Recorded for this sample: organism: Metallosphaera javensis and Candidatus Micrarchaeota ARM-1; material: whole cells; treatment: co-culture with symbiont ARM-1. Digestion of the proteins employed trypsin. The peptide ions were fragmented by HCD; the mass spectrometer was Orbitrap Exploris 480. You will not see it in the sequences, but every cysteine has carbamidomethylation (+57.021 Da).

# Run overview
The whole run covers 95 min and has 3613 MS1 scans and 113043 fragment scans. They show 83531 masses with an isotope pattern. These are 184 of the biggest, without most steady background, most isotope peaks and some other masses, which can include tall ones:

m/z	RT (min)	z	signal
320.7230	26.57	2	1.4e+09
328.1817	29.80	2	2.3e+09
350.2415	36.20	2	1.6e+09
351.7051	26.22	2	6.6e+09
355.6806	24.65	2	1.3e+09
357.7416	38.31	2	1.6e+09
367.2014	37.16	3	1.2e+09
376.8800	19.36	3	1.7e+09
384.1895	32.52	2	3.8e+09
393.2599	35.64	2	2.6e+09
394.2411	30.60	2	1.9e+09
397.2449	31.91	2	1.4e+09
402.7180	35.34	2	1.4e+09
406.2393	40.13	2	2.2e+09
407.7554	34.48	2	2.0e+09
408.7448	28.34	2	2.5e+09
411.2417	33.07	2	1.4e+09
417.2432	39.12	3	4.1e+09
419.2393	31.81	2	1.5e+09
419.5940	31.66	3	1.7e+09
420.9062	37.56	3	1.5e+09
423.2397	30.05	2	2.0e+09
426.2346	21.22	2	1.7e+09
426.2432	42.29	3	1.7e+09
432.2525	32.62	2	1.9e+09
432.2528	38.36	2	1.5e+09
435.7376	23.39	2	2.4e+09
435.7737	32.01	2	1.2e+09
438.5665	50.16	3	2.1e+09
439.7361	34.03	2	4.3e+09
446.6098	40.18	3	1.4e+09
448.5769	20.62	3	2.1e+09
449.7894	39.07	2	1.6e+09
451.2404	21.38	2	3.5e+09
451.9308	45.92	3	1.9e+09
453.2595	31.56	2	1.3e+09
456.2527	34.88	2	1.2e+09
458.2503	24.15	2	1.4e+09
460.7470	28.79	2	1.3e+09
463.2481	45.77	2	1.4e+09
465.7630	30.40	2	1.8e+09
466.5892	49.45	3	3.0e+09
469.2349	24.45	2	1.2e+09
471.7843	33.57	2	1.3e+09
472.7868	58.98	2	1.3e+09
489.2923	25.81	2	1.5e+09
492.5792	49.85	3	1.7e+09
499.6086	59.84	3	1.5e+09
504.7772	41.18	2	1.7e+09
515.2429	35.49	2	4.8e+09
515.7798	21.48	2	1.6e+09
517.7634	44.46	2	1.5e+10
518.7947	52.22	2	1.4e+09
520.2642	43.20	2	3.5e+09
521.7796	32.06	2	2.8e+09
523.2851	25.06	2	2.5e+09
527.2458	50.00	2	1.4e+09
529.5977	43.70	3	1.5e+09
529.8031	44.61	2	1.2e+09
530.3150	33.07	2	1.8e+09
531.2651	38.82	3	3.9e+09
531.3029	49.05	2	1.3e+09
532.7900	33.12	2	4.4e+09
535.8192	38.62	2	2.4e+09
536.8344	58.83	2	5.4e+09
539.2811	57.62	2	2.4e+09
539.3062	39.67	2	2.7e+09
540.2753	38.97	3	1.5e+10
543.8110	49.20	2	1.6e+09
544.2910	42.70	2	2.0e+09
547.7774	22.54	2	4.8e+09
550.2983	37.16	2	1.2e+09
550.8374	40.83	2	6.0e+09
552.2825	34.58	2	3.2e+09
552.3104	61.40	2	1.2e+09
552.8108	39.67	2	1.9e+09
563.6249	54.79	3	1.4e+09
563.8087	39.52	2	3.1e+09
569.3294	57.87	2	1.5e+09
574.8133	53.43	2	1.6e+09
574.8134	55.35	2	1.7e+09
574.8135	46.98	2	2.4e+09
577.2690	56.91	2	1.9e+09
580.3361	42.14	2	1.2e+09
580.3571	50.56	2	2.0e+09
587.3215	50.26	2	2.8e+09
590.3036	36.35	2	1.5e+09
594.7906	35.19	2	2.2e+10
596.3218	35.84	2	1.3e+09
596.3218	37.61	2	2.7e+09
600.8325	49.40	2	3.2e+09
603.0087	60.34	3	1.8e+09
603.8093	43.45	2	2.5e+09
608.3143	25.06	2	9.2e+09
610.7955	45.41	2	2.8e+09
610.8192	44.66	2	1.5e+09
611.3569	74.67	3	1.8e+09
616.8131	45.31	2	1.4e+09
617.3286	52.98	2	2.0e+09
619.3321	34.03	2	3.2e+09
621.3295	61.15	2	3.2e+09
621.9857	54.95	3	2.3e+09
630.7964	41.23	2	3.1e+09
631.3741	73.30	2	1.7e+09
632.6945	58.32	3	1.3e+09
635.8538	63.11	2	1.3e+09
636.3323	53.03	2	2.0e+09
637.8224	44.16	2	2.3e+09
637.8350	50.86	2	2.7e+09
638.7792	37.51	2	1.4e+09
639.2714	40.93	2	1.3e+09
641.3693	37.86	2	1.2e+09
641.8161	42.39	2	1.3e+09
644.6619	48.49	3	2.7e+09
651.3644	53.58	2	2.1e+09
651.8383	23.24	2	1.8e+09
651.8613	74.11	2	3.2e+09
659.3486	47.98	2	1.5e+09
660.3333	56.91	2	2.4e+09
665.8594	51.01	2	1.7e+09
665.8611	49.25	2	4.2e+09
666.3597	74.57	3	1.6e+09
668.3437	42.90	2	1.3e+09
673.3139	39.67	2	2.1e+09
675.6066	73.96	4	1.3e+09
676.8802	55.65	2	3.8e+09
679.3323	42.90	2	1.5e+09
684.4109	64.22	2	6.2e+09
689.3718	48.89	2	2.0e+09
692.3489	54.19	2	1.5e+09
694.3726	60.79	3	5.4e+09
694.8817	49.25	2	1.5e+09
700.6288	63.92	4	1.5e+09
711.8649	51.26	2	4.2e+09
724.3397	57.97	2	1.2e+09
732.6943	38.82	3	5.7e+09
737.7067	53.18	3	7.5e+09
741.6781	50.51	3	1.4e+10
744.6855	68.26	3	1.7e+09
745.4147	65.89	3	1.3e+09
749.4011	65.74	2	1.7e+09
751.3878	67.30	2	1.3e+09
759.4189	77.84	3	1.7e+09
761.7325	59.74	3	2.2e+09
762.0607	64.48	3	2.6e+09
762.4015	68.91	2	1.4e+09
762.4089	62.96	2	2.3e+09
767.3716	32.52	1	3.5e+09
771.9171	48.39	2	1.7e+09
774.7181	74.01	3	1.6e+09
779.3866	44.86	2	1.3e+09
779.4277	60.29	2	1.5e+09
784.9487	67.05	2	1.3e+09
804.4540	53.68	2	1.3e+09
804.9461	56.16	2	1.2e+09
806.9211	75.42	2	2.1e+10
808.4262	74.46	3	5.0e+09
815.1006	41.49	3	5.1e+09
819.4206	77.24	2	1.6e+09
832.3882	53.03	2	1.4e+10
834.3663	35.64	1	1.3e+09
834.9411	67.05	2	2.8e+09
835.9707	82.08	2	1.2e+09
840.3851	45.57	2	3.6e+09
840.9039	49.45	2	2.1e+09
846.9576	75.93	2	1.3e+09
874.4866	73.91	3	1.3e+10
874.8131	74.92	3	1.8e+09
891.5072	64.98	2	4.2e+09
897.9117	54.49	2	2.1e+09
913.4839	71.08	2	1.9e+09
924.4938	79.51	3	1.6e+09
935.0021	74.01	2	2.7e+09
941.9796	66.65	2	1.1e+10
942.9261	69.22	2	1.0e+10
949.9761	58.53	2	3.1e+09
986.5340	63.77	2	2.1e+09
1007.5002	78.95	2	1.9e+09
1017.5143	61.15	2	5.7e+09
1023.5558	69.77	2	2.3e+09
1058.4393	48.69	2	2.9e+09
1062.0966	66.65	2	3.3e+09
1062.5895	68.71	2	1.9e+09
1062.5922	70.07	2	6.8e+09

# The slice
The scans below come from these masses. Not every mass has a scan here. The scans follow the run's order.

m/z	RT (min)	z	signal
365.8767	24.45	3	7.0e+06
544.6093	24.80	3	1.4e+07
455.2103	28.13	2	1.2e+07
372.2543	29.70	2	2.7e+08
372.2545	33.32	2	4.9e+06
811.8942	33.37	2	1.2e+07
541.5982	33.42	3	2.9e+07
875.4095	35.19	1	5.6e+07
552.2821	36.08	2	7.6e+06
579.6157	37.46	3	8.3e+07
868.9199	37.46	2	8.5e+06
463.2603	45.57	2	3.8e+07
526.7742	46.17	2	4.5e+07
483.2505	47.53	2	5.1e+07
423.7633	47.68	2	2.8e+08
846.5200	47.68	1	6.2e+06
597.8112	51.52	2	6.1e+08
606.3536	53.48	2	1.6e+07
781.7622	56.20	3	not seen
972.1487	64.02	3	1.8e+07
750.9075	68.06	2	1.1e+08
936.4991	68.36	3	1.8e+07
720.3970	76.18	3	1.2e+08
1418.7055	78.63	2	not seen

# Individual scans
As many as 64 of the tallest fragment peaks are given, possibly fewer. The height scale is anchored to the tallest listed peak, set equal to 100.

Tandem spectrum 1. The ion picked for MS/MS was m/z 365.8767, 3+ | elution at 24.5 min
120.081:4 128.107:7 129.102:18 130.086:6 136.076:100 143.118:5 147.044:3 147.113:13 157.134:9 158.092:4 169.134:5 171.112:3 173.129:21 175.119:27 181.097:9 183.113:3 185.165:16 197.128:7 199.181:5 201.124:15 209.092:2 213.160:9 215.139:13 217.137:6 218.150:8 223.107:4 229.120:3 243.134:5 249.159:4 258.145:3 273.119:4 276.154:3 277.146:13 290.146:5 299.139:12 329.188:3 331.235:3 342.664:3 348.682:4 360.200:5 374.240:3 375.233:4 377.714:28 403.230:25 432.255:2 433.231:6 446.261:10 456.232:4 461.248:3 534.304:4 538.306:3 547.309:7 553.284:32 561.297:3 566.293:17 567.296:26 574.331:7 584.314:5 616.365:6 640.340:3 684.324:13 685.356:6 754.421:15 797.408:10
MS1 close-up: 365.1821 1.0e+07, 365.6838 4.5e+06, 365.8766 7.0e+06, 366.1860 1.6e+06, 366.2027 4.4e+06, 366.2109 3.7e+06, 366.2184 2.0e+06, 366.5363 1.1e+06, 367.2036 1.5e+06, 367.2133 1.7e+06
Fragment matches: 129.102 = y1-H2O | 130.086 = y1-NH3 | 143.118 = a2 | 147.113 = y1 | 171.112 = b2 | 258.145 = y2-H2O | 276.154 = y2 | 377.714 = y6++ | 754.421 = y6
Best match: VAIGIHDLEK as its M+1 isotope
Confidence: very weak, 15%
Other contenders: YPYILDLAK, very weak, 15%; something unlisted, moderate, 70%
More than one peptide fits the precursor and some of the fragments.

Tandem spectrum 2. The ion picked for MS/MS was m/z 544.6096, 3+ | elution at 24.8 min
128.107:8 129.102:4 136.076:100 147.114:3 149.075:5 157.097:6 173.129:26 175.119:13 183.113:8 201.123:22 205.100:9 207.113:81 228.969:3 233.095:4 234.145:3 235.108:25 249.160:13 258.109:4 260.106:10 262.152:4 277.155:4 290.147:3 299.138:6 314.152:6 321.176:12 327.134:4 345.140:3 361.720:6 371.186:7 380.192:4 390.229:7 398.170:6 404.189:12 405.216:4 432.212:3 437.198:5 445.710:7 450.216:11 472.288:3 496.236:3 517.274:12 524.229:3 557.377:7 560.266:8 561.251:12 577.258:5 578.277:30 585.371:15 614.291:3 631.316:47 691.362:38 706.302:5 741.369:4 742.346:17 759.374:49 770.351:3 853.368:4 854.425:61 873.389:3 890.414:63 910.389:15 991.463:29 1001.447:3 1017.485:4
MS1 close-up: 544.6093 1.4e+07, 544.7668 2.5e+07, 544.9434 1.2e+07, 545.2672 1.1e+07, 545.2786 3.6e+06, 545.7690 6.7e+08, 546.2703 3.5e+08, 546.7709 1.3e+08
Fragment matches: 175.119 = y1 | 262.152 = y2 | 345.140 = y6-NH3++ | 361.720 = b6++ | 390.229 = b7++ | 472.288 = b4 | 524.229 = y9++ | 557.377 = a5 | 577.258 = y5 | 585.371 = b5 | 706.302 = y6 | 853.368 = y7 | 910.389 = y8
Best match: RLTTIHGFEGEESR
Confidence: strong, 90%
Other contenders: n/a

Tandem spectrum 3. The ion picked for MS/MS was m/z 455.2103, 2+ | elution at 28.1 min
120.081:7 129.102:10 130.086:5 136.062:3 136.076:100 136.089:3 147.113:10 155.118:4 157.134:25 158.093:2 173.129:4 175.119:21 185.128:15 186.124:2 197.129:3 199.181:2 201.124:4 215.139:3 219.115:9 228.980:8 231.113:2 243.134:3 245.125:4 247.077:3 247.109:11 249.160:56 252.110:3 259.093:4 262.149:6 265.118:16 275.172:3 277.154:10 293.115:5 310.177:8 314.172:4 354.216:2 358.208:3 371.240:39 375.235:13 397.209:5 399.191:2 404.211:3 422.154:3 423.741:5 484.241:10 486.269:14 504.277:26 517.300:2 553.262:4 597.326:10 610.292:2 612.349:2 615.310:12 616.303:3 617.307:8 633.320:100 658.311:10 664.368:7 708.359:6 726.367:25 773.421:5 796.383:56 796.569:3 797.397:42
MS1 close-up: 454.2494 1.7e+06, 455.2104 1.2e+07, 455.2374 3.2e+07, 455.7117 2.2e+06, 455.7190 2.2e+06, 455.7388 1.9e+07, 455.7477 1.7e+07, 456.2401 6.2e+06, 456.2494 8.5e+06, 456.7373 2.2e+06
Fragment matches: 136.076 = Imm-Y | 158.093 = y1-NH3 | 175.119 = y1 | 265.118 = a2 | 293.115 = b2 | 354.216 = y3-NH3 | 371.240 = y3 | 486.269 = y4 | 617.307 = y5
Best match: EYMDPVR
Confidence: strong, 85%
Other contenders: something unlisted, very weak, 15%
Probable second peptide in the scan: M[Oxidation]VFIEGAK/2 at m/z 455.74, with 147.113 = y1 | 275.172 = y3 | 404.211 = y4 | 517.300 = y5 | 664.368 = y6

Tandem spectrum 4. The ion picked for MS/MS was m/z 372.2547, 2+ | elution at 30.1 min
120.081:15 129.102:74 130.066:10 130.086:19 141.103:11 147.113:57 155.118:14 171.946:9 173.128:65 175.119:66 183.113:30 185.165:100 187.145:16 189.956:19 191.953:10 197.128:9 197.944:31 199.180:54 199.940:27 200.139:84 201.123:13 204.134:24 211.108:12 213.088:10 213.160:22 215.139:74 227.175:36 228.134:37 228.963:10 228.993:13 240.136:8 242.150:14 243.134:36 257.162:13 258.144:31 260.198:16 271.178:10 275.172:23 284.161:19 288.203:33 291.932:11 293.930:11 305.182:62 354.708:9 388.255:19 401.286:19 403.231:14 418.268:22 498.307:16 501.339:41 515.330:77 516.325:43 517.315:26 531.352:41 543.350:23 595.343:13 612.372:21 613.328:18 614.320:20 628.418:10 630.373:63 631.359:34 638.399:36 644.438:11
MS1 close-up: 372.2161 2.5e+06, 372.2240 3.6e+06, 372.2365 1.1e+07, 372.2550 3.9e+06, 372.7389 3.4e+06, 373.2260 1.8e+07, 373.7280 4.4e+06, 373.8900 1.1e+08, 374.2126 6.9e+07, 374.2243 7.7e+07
Fragment matches: 129.102 = y1-H2O | 130.086 = y1-NH3 | 147.113 = y1 | 185.165 = a2 | 201.123 = y4-NH3++ | 204.134 = y2 | 213.160 = b2 | 305.182 = y3 | 418.268 = y4 | 531.352 = y5 | 644.438 = y6
Best match: VIIITGK
Confidence: moderate, 75%
Other contenders: VLLITGK, very weak, 20%
Mass alone cannot separate the I and L versions.

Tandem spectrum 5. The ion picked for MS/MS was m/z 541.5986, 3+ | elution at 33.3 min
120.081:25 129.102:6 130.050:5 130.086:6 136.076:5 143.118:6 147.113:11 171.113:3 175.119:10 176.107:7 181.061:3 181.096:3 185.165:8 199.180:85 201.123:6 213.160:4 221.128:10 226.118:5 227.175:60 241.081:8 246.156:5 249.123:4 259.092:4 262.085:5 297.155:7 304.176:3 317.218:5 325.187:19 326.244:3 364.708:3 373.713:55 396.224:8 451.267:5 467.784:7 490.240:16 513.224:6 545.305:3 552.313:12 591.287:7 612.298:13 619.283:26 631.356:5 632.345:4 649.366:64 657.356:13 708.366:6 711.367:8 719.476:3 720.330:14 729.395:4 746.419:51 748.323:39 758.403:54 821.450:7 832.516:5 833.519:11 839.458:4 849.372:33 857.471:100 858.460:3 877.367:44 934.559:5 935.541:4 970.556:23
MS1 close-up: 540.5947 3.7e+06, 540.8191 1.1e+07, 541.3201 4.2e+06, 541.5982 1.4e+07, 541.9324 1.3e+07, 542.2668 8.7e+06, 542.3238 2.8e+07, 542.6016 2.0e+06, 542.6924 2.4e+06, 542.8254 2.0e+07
Fragment matches: 120.081 = Imm-F | 136.076 = Imm-Y | 175.119 = y1 | 304.176 = b2 | 325.187 = y5++ | 364.708 = y6-H2O++ | 373.713 = y6++ | 451.267 = y3 | 490.240 = b4 | 552.313 = y4 | 591.287 = a5 | 619.283 = b5 | 631.356 = y5-H2O | 632.345 = y5-NH3 | 649.366 = y5 | 720.330 = a6 | 729.395 = y6-NH3 | 746.419 = y6 | 748.323 = b6 | 849.372 = a7 | 877.367 = b7
Best match: RFGEEEEPPTYIR
Confidence: very strong, 99%
Other contenders: n/a

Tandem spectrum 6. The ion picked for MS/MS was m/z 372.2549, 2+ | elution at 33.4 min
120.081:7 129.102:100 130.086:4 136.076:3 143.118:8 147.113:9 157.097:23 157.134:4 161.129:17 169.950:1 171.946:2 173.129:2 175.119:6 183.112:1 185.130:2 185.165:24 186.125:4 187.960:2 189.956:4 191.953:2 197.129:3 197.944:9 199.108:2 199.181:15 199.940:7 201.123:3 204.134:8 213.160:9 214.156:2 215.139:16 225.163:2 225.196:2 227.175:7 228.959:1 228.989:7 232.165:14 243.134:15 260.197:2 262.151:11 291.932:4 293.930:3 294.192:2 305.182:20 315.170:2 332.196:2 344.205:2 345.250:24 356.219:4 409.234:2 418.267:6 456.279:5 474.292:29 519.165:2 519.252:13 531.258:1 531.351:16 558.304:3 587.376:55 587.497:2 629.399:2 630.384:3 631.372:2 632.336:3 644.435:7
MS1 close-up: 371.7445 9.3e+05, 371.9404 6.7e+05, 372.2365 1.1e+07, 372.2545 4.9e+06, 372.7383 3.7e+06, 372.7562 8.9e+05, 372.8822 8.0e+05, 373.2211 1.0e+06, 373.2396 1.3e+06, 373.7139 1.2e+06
Fragment matches: 129.102 = y1-H2O | 130.086 = y1-NH3 | 147.113 = y1 | 185.165 = a2 | 186.125 = y2-H2O | 201.123 = y4-NH3++ | 204.134 = y2 | 213.160 = b2 | 305.182 = y3 | 418.267 = y4 | 531.351 = y5 | 644.435 = y6
Best match: VIIITGK
Confidence: moderate, 75%
Other contenders: VLLITGK, very weak, 20%
Mass alone cannot separate the I and L versions.

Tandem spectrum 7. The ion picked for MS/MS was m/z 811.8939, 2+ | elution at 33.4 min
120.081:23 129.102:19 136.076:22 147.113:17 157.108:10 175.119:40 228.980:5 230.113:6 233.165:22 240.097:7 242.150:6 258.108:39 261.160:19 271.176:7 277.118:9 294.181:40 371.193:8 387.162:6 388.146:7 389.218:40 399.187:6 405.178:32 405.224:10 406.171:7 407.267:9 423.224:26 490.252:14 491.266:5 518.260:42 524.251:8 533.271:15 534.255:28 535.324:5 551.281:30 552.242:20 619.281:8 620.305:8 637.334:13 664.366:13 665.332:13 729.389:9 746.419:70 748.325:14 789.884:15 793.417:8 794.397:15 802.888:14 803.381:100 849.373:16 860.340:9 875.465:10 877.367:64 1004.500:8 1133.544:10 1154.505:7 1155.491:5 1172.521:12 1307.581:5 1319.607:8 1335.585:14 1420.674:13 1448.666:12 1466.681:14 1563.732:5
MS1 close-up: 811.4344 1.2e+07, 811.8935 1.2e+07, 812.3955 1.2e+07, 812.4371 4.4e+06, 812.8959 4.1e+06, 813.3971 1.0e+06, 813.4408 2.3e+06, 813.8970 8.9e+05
Same neutral mass as scan 5, in a different charge state and at about the same time. Recurring here: scan 5's b5, b6, b7, y1 and y6.
Fragment matches: 120.081 = Imm-F | 136.076 = Imm-Y | 157.108 = y1-H2O | 175.119 = y1 | 271.176 = y2-NH3 | 619.281 = b5 | 729.389 = y6-NH3 | 746.419 = y6 | 748.325 = b6 | 802.888 = p-H2O++ | 803.381 = p-NH3++ | 849.373 = a7 | 860.340 = b7-NH3 | 875.465 = y7 | 877.367 = b7 | 1004.500 = y8 | 1133.544 = y9 | 1154.505 = b10-H2O | 1155.491 = b10-NH3 | 1172.521 = b10 | 1307.581 = a11 | 1319.607 = y11 | 1335.585 = b11 | 1420.674 = a12 | 1448.666 = b12 | 1466.681 = y12
Best match: RFGEEEEPPTYIR
Confidence: very strong, 99%
Other contenders: n/a

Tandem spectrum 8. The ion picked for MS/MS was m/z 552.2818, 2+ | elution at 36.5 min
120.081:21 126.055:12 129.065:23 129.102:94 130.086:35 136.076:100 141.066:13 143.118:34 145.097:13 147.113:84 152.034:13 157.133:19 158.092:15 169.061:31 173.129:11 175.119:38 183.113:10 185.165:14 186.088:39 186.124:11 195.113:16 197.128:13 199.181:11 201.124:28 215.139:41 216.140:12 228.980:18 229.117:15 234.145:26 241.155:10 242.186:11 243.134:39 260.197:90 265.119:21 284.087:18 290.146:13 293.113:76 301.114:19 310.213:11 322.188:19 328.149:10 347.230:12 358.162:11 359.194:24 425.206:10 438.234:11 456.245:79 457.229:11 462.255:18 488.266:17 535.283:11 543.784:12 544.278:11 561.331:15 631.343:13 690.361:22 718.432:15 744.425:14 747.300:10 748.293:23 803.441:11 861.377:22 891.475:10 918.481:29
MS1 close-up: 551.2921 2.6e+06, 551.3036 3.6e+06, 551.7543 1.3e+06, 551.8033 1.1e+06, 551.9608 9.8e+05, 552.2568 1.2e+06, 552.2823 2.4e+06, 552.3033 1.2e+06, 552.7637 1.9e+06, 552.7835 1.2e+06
Fragment matches: 129.102 = y1-H2O | 130.086 = y1-NH3 | 147.113 = y1 | 158.092 = a2 | 169.061 = b2-NH3 | 186.088 = b2 | 234.145 = y2 | 284.087 = b3-NH3 | 301.114 = b3 | 347.230 = y3 | 358.162 = int. DLE | 457.229 = int. DLEV | 462.255 = y4 | 561.331 = y5 | 690.361 = y6 | 803.441 = y7 | 918.481 = y8
Best match: GQDLEVDISK
Confidence: very strong, 99%
Other contenders: n/a

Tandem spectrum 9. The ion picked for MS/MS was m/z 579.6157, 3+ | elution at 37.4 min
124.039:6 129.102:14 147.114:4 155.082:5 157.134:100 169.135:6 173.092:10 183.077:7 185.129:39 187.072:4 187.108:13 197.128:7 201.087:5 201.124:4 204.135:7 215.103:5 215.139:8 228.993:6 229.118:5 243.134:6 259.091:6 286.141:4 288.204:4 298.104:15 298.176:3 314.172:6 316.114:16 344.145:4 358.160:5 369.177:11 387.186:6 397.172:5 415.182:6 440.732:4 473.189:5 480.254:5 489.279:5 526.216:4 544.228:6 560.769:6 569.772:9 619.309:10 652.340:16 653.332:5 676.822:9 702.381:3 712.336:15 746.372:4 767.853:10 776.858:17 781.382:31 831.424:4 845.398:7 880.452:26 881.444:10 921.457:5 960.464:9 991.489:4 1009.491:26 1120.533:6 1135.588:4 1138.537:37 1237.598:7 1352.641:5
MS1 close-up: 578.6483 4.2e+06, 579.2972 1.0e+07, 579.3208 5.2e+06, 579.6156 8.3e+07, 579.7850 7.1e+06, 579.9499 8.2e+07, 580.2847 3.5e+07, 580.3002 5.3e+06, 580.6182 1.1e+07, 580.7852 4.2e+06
Fragment matches: 129.102 = y1-H2O | 147.114 = y1 | 157.134 = a2 | 173.092 = int. EA-CO | 183.077 = int. EA-H2O | 185.129 = b2 | 187.072 = int. AD | 187.108 = y2-NH3 | 201.087 = int. EA | 201.124 = int. VE-CO | 204.135 = y2 | 215.103 = int. DV | 215.139 = int. LE-CO | 229.118 = int. VE | 243.134 = int. LE | 259.091 = int. EE | 286.141 = int. ADV | 298.104 = int. EAD-H2O | 314.172 = b3 | 316.114 = int. EAD | 344.145 = int. DVE | 358.160 = int. VEE | 415.182 = int. EADV | 440.732 = y7++ | 473.189 = int. DVEE | 489.279 = y4 | 560.769 = y9-H2O++ | 569.772 = y9++ | 619.309 = y10++ | 652.340 = y5 | 676.822 = y11++ | 712.336 = y12++ | 767.853 = y13-H2O++ | 776.858 = y13++ | 781.382 = y6 | 880.452 = y7 | 991.489 = y8-H2O | 1009.491 = y8 | 1120.533 = y9-H2O | 1138.537 = y9 | 1237.598 = y10 | 1352.641 = y11
Best match: ALEADVEEVEYREGK
Confidence: very strong, 99%
Other contenders: n/a

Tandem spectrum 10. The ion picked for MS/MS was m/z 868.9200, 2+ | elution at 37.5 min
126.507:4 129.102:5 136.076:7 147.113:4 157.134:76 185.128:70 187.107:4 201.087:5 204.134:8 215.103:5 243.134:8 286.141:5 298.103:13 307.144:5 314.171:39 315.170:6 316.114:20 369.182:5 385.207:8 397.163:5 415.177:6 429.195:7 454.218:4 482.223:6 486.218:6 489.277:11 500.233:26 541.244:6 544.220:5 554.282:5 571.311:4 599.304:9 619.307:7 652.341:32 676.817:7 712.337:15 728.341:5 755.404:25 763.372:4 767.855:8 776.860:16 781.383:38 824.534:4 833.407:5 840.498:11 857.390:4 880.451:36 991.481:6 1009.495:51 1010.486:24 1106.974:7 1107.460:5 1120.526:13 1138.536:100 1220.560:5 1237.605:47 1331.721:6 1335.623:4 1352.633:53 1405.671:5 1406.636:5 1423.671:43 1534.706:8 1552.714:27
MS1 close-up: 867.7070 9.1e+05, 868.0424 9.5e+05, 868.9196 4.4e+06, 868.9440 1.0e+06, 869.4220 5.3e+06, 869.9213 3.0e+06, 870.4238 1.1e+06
Same neutral mass as scan 9, at another charge and at about the same time. Shared peaks include scan 9's y8, y9, y10, y10++, y11, y11++, y12++ and y13++.
Fragment matches: 129.102 = y1-H2O | 136.076 = Imm-Y | 147.113 = y1 | 157.134 = a2 | 185.128 = b2 | 187.107 = y2-NH3 | 201.087 = int. EA | 204.134 = y2 | 215.103 = int. DV | 243.134 = int. LE | 286.141 = int. ADV | 298.103 = int. EAD-H2O | 314.171 = b3 | 315.170 = y3-H2O | 316.114 = int. EAD | 385.207 = b4 | 429.195 = int. LEAD | 482.223 = b5-H2O | 489.277 = y4 | 500.233 = b5 | 571.311 = a6 | 599.304 = b6 | 619.307 = y10++ | 652.341 = y5 | 676.817 = y11++ | 712.337 = y12++ | 728.341 = b7 | 763.372 = y6-H2O | 767.855 = y13-H2O++ | 776.860 = y13++ | 781.383 = y6 | 833.407 = y14++ | 857.390 = b8 | 880.451 = y7 | 991.481 = y8-H2O | 1009.495 = y8 | 1120.526 = y9-H2O | 1138.536 = y9 | 1237.605 = y10 | 1352.633 = y11 | 1405.671 = y12-H2O | 1406.636 = y12-NH3 | 1423.671 = y12 | 1534.706 = y13-H2O | 1552.714 = y13
Best match: ALEADVEEVEYREGK
Confidence: very strong, 99%
Other contenders: n/a

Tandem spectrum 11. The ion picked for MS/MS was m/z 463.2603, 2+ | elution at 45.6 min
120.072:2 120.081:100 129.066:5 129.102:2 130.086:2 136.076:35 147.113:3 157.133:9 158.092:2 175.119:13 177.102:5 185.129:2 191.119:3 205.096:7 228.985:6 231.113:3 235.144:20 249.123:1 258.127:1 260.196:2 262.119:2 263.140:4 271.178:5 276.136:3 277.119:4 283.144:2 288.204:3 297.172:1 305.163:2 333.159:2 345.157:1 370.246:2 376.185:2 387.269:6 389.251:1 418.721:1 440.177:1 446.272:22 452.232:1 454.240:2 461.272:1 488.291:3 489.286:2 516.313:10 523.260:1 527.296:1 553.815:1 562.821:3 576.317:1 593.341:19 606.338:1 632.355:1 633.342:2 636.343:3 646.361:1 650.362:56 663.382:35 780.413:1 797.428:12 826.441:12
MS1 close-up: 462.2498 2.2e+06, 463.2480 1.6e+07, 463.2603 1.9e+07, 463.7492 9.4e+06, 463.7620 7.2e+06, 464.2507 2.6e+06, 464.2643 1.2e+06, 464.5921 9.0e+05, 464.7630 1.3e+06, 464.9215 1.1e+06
Fragment matches: 120.081 = Imm-F | 136.076 = Imm-Y | 158.092 = y1-NH3 | 175.119 = y1 | 235.144 = a2 | 249.123 = int. FE-CO | 263.140 = b2 | 271.178 = y2-NH3 | 277.119 = int. FE | 288.204 = y2 | 370.246 = y3-NH3 | 376.185 = int. FEV | 387.269 = y3 | 516.313 = y4 | 646.361 = y5-NH3 | 663.382 = y5 | 826.441 = y6
Best match: VYFEVIR
Confidence: very strong, 99%
Other contenders: n/a

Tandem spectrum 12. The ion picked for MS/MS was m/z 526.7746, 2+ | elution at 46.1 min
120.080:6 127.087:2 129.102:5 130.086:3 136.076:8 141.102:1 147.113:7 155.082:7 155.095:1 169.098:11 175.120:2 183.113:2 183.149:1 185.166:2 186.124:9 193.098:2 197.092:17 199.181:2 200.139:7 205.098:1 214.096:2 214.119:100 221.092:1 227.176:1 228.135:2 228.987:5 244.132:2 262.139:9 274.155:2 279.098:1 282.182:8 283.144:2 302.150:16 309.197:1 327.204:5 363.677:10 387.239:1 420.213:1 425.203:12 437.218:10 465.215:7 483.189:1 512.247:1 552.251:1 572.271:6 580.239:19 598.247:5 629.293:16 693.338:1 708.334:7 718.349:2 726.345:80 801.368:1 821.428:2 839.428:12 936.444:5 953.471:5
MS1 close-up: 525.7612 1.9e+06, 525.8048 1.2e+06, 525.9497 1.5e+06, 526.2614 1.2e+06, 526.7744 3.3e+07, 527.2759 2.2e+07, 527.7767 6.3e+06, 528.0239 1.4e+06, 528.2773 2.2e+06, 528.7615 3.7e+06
Fragment matches: 120.080 = Imm-F | 127.087 = int. PG-CO | 129.102 = y1-H2O | 130.086 = y1-NH3 | 136.076 = Imm-Y | 147.113 = y1 | 155.082 = int. PG | 186.124 = a2 | 197.092 = b2-NH3 | 200.139 = int. NL-CO | 205.098 = int. GF | 214.119 = b2 | 228.135 = int. NL | 244.132 = y2-H2O | 262.139 = y2 | 279.098 = int. YD | 302.150 = int. PGF | 327.204 = b3 | 363.677 = y6++ | 425.203 = y3 | 465.215 = int. PGFY | 483.189 = int. GFYD | 572.271 = y4 | 580.239 = int. PGFYD | 629.293 = y5 | 708.334 = y6-H2O | 726.345 = y6 | 839.428 = y7 | 936.444 = y8-NH3 | 953.471 = y8
Best match: VNLPGFYDK
Confidence: very strong, 99%
Other contenders: n/a

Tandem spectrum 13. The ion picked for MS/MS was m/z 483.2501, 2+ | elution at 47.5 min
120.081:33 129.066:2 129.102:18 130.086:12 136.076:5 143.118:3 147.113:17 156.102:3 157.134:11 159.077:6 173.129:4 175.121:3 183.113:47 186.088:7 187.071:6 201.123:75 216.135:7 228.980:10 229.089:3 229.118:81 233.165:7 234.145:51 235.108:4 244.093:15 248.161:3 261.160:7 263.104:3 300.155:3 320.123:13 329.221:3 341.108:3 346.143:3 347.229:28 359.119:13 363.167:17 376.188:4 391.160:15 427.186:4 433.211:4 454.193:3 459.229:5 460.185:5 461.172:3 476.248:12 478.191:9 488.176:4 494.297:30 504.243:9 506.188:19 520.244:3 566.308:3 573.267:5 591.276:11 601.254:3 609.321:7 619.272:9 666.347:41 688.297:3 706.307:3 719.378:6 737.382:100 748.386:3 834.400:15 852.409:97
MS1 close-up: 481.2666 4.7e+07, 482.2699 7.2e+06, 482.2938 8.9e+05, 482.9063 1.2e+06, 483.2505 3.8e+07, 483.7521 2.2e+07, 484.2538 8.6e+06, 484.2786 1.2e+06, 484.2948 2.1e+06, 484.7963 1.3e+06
Fragment matches: none
Best match: unknown

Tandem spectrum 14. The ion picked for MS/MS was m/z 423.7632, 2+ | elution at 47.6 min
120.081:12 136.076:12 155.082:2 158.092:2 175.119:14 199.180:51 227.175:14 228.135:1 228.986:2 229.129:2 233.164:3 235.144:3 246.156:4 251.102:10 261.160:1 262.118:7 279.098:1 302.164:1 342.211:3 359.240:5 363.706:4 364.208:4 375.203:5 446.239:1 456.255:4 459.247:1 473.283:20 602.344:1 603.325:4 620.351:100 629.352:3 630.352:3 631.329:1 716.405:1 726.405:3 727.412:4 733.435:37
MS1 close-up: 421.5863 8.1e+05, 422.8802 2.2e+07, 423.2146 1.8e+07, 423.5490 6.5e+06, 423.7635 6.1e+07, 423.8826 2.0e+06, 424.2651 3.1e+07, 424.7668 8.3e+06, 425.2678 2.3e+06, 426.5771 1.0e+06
Fragment matches: 120.081 = Imm-F | 158.092 = y1-NH3 | 175.119 = y1 | 199.180 = a2 | 227.175 = b2 | 228.135 = int. NL | 229.129 = y2-NH3 | 233.164 = int. LF-CO | 246.156 = y2 | 261.160 = int. LF | 262.118 = int. FN | 302.164 = y5-NH3++ | 342.211 = y3-NH3 | 359.240 = y3 | 375.203 = int. LFN | 446.239 = int. FNLA | 456.255 = y4-NH3 | 473.283 = y4 | 603.325 = y5-NH3 | 620.351 = y5 | 716.405 = y6-NH3 | 733.435 = y6
Best match: ILFNLAR
Confidence: strong, 95%
Other contenders: n/a

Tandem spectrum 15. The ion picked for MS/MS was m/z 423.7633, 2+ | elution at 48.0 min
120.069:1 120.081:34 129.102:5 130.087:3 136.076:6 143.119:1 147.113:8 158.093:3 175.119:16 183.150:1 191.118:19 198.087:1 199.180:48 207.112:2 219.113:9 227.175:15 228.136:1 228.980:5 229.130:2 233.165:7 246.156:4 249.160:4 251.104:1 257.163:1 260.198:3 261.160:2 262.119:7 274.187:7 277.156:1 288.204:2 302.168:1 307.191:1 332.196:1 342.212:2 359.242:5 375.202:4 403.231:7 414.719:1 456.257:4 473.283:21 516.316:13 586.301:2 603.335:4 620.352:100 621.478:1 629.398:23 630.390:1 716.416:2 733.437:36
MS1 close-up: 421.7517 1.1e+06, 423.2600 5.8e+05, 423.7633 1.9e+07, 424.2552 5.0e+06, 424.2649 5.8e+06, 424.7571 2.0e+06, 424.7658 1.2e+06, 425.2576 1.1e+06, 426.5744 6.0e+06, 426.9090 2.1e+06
The same precursor as scan 14 and at about the same time. Shared peaks include that scan's b2, y1, y2, y3, y4, y5 and y6.
Fragment matches: 120.081 = Imm-F | 158.093 = y1-NH3 | 175.119 = y1 | 199.180 = a2 | 227.175 = b2 | 228.136 = int. NL | 229.130 = y2-NH3 | 233.165 = int. LF-CO | 246.156 = y2 | 261.160 = int. LF | 262.119 = int. FN | 302.168 = y5-NH3++ | 342.212 = y3-NH3 | 359.242 = y3 | 375.202 = int. LFN | 456.257 = y4-NH3 | 473.283 = y4 | 620.352 = y5 | 733.437 = y6
Best match: ILFNLAR
Confidence: strong, 95%
Other contenders: n/a

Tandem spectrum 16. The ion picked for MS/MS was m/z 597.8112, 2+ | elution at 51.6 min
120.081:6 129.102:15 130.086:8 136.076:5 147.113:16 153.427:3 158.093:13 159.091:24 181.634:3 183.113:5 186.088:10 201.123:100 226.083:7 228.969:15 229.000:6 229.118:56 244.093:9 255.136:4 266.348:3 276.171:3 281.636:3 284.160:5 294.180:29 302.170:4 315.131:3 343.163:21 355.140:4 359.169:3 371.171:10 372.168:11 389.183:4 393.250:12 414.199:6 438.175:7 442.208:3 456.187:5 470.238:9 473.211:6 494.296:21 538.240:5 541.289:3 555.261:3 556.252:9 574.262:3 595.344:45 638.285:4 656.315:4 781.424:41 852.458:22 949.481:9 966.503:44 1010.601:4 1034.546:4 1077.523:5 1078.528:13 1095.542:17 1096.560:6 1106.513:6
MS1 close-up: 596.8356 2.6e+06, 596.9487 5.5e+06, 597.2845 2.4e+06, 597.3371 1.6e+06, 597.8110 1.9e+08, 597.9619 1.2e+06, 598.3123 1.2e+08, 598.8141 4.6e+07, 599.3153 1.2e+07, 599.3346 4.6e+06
Fragment matches: 120.081 = Imm-F | 129.102 = y1-H2O | 130.086 = y1-NH3 | 147.113 = y1 | 158.093 = int. NA-CO | 159.091 = Imm-W | 186.088 = int. NA | 201.123 = a2 | 226.083 = int. EN-H2O | 229.118 = b2 | 244.093 = int. EN | 276.171 = y2-H2O | 284.160 = int. TTV-H2O | 294.180 = y2 | 302.170 = int. TTV | 315.131 = int. ENA | 343.163 = b3 | 359.169 = int. AWT | 371.171 = int. WTT-H2O | 372.168 = int. NAW | 389.183 = int. WTT | 393.250 = y3 | 414.199 = b4 | 473.211 = int. NAWT | 494.296 = y4 | 595.344 = y5 | 781.424 = y6 | 852.458 = y7 | 949.481 = y8-NH3 | 966.503 = y8 | 1077.523 = y9-H2O | 1078.528 = y9-NH3 | 1095.542 = y9
Best match: VENAWTTVFK
Confidence: very strong, 99%
Other contenders: n/a

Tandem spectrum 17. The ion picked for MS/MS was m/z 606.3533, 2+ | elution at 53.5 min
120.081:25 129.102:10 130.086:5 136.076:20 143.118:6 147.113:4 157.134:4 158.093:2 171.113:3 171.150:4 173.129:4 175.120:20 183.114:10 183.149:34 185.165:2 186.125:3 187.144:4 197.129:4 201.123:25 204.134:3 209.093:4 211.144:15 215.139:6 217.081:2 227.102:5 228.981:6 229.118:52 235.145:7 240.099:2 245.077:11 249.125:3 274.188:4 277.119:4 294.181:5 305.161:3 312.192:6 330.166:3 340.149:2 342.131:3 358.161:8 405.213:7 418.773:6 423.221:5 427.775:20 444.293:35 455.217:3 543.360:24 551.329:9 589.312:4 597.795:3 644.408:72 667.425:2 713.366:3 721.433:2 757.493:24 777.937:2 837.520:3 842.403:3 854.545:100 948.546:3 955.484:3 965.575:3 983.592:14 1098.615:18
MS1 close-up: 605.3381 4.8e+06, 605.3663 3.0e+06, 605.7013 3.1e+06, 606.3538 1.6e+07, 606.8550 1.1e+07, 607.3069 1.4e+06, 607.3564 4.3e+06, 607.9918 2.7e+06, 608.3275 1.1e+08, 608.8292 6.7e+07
Fragment matches: 143.118 = int. GL-CO | 158.093 = y1-NH3 | 171.113 = int. GL | 175.120 = y1 | 183.149 = int. PI-CO | 187.144 = int. IT-CO | 197.129 = int. IT-H2O | 201.123 = a2 | 211.144 = int. PI | 215.139 = int. IT | 217.081 = int. DQ[Deamidated]-CO | 227.102 = int. Q[Deamidated]P | 229.118 = b2 | 245.077 = int. DQ[Deamidated] | 274.188 = y2 | 294.181 = int. PIT-H2O | 312.192 = int. PIT | 330.166 = a3 | 340.149 = b3-H2O | 342.131 = int. DQ[Deamidated]P | 358.161 = b3 | 418.773 = y8-H2O++ | 427.775 = y8++ | 444.293 = y4 | 455.217 = b4 | 543.360 = y5 | 644.408 = y6 | 757.493 = y7 | 837.520 = y8-NH3 | 854.545 = y8 | 965.575 = y9-H2O | 983.592 = y9 | 1098.615 = y10
Best match: LDQ[Deamidated]PITVGLVR
Confidence: very strong, 99%
Other contenders: n/a

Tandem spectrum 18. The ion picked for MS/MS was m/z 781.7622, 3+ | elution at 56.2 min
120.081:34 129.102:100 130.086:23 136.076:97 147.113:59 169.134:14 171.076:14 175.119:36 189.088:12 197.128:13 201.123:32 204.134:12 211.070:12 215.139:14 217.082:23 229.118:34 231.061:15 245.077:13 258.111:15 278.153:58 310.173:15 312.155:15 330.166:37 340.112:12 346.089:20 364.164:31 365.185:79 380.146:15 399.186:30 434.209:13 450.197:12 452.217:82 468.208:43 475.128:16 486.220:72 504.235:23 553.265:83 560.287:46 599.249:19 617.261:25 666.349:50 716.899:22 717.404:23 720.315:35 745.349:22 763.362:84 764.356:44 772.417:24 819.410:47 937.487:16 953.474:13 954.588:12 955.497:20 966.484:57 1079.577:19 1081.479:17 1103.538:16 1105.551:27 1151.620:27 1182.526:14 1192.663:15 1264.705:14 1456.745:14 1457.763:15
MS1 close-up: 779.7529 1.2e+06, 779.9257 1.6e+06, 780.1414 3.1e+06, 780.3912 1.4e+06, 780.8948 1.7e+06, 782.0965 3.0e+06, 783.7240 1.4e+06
Fragment matches: 120.081 = Imm-F | 129.102 = y1-H2O | 130.086 = y1-NH3 | 147.113 = y1 | 819.410 = y7 | 937.487 = b9-H2O | 955.497 = b9 | 966.484 = y8 | 1079.577 = y9 | 1151.620 = b11 | 1192.663 = y10 | 1264.705 = b12
Best match: IGANHLFTTPVLIFGTEEQKK
Confidence: strong, 90%
Other contenders: n/a

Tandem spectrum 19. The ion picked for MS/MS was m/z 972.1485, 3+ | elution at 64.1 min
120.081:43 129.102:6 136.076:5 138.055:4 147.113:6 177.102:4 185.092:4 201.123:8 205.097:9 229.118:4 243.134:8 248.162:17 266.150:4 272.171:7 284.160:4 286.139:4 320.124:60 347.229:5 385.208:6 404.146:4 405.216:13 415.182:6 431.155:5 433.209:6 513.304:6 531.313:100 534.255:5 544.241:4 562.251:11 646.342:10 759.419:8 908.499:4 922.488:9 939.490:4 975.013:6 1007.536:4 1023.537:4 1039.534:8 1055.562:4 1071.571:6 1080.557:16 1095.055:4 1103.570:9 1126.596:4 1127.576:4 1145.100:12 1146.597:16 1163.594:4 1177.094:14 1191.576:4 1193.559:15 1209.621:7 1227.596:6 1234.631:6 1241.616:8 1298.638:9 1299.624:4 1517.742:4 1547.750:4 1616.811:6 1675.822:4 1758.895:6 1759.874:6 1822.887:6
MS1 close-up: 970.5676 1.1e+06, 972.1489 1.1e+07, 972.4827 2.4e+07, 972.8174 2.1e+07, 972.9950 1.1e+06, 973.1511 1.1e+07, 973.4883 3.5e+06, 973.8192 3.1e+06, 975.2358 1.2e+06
Fragment matches: 120.081 = Imm-F | 129.102 = y1-H2O | 136.076 = Imm-Y | 147.113 = y1 | 177.102 = a2 | 205.097 = b2 | 248.162 = y2 | 286.139 = int. GDL | 320.124 = b3 | 405.216 = a4 | 415.182 = int. GDLE | 433.209 = b4 | 534.255 = a5 | 544.241 = b5-H2O | 562.251 = b5 | 1193.559 = b10 | 1517.742 = b14 | 1616.811 = b15
Best match: FGDLEFQEARPGGLVAMGTYLDPSITK as its M+2 isotope
Confidence: strong, 90%
Other contenders: n/a

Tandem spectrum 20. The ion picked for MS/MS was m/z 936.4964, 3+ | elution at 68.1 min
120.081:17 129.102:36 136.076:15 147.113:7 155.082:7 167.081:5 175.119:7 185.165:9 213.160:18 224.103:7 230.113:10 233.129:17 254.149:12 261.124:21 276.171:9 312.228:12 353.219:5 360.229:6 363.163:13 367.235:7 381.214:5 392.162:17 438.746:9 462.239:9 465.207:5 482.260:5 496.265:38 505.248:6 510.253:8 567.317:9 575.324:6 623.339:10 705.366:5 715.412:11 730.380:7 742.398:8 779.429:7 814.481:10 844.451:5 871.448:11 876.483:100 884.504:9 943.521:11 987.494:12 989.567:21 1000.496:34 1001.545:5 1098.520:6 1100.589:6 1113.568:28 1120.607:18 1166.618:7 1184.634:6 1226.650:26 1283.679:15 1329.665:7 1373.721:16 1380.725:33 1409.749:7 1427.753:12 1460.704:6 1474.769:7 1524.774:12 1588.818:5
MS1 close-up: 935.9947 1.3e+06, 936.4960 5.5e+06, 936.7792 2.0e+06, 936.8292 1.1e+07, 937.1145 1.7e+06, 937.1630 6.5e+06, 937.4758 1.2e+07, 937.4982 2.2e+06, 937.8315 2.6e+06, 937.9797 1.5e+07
Fragment matches: 120.081 = Imm-F | 129.102 = y1-H2O | 136.076 = Imm-Y | 147.113 = y1 | 155.082 = int. PG | 185.165 = int. VI-CO | 213.160 = int. VI | 233.129 = int. PY-CO | 254.149 = int. PGV | 261.124 = int. PY | 276.171 = int. FK | 353.219 = int. PGVV | 367.235 = int. LPGV | 381.214 = y3 | 392.162 = int. PYM | 438.746 = y8++ | 482.260 = int. PGVVE | 505.248 = int. PYML | 510.253 = y4 | 567.317 = int. PGVIEA | 623.339 = y5 | 705.366 = b15-H2O++ | 715.412 = b7 | 779.429 = y7 | 814.481 = b8 | 876.483 = y8 | 943.521 = b9 | 989.567 = y9 | 1120.607 = y10 | 1166.618 = b12-H2O | 1184.634 = b12 | 1380.725 = y12 | 1409.749 = b15-H2O | 1427.753 = b15 | 1524.774 = y14
Best match: VSFKPGVVEGPSVGSPYMLPGVIEAYK
Confidence: very strong, 99%
Other contenders: n/a

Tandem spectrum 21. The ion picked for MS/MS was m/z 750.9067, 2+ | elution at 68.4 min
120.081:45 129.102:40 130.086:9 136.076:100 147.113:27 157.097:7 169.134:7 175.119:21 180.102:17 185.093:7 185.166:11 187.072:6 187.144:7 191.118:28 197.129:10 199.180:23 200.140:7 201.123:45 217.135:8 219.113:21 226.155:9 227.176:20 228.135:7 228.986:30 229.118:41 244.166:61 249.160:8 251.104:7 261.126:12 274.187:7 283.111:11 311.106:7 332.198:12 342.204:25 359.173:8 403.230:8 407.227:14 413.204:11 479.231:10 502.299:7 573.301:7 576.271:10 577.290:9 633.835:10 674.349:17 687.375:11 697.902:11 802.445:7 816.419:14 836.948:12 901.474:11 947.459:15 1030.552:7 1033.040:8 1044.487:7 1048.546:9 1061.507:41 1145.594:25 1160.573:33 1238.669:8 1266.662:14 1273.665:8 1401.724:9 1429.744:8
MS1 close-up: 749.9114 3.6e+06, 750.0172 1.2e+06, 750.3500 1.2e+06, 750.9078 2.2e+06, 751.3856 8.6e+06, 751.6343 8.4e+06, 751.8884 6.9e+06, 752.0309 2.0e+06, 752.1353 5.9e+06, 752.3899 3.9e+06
Fragment matches: 120.081 = Imm-F | 175.119 = y1 | 199.180 = a2 | 227.176 = b2 | 274.187 = y2 | 403.230 = y3 | 502.299 = y4 | 573.301 = y10++ | 674.349 = y6 | 901.474 = y8 | 1048.546 = y9 | 1145.594 = y10
Best match: LLEPFNIGDVEVR
Confidence: very strong, 99%
Other contenders: n/a

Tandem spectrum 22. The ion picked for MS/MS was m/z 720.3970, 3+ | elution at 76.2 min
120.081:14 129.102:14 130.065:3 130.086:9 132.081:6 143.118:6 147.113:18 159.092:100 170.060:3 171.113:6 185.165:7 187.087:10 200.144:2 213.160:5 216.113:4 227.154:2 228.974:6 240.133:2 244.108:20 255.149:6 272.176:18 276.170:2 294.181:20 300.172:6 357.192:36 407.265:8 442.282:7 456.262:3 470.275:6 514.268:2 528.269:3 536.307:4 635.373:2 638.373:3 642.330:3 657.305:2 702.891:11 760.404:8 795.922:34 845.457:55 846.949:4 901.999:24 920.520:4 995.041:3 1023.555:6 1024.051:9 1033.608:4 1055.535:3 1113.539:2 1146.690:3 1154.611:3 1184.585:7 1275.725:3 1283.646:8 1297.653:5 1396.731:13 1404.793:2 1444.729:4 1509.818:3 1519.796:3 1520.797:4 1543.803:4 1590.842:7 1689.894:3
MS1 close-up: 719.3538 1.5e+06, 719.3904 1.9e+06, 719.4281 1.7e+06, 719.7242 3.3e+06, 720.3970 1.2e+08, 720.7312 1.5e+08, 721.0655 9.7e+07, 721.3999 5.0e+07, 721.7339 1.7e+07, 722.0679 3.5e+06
Fragment matches: 120.081 = Imm-F | 129.102 = y1-H2O | 130.086 = y1-NH3 | 143.118 = a2 | 147.113 = y1 | 159.092 = Imm-W | 171.113 = b2 | 185.165 = int. IV-CO | 213.160 = int. IV | 216.113 = int. GW-CO | 244.108 = int. GW | 272.176 = int. WI-CO | 276.170 = y2-H2O | 294.181 = y2 | 300.172 = int. WI | 357.192 = b3 | 407.265 = y3 | 442.282 = a4 | 456.262 = int. GWIV | 470.275 = b4 | 536.307 = y4 | 635.373 = y5 | 638.373 = y10++ | 702.891 = y11++ | 760.404 = y12++ | 795.922 = y13++ | 845.457 = y14++ | 901.999 = y15++ | 920.520 = y7 | 995.041 = y16++ | 1023.555 = y17++ | 1024.051 = y17++ iso1 | 1033.608 = y8 | 1146.690 = y9 | 1275.725 = y10 | 1519.796 = y12 | 1520.797 = y12 iso1 | 1590.842 = y13 | 1689.894 = y14
Best match: LGWIVADEEIIREVELFK
Confidence: very strong, 99%
Other contenders: n/a

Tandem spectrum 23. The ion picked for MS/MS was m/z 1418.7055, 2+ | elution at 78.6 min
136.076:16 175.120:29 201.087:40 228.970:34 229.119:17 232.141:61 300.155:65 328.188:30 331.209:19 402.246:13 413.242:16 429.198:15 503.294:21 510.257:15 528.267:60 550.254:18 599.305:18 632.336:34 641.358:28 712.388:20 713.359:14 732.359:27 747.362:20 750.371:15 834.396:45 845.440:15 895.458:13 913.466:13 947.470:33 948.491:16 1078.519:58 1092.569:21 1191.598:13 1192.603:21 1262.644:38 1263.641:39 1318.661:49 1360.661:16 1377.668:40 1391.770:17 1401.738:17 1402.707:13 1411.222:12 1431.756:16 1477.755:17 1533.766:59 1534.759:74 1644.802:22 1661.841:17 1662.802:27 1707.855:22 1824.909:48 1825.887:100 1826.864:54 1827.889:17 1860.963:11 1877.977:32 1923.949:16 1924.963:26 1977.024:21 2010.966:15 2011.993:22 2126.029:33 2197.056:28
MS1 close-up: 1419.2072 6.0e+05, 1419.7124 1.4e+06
Fragment matches: 136.076 = Imm-Y | 201.087 = b2 | 229.119 = int. EV | 300.155 = b3 | 328.188 = int. VID | 413.242 = b4 | 429.198 = int. ET[Formyl]AV | 503.294 = y5 | 510.257 = b5-H2O | 528.267 = b5 | 632.336 = y6 | 641.358 = b6 | 712.388 = b7 | 747.362 = y7 | 834.396 = y8 | 895.458 = b9-H2O | 913.466 = b9 | 947.470 = y9 | 1078.519 = y10 | 1191.598 = y11 | 1262.644 = y12 | 1263.641 = y12 iso1 | 1318.661 = y25++ | 1360.661 = b13 | 1377.668 = y13 | 1533.766 = y15 | 1534.759 = y15 iso1 | 1644.802 = y16-NH3 | 1661.841 = y16 | 1824.909 = y17 | 1923.949 = y18 | 1924.963 = y18 iso1 | 2010.966 = y19
Best match: AEVIDIANSVYQGVDAIMLSDET[Formyl]AVGK
Confidence: strong, 85%
Other contenders: something unlisted, very weak, 15%

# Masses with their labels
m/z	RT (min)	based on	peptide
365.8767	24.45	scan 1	VAIGIHDLEK as its M+1 isotope (only a guess)
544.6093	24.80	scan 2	RLTTIHGFEGEESR
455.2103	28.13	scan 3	EYMDPVR
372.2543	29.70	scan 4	VIIITGK (I or L uncertain)
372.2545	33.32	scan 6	VIIITGK (I or L uncertain)
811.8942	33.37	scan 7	RFGEEEEPPTYIR
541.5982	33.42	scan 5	RFGEEEEPPTYIR
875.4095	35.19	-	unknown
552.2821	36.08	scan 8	GQDLEVDISK
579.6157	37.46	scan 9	ALEADVEEVEYREGK
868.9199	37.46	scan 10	ALEADVEEVEYREGK
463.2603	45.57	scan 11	VYFEVIR
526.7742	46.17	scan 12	VNLPGFYDK
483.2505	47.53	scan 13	unknown
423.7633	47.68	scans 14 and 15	ILFNLAR
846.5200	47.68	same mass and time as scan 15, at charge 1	ILFNLAR
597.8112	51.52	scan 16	VENAWTTVFK
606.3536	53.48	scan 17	LDQ[Deamidated]PITVGLVR
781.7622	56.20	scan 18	IGANHLFTTPVLIFGTEEQKK
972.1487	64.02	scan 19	FGDLEFQEARPGGLVAMGTYLDPSITK as its M+2 isotope
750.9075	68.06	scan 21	LLEPFNIGDVEVR
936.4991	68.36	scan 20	VSFKPGVVEGPSVGSPYMLPGVIEAYK
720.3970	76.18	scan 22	LGWIVADEEIIREVELFK
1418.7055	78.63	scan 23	AEVIDIANSVYQGVDAIMLSDET[Formyl]AVGK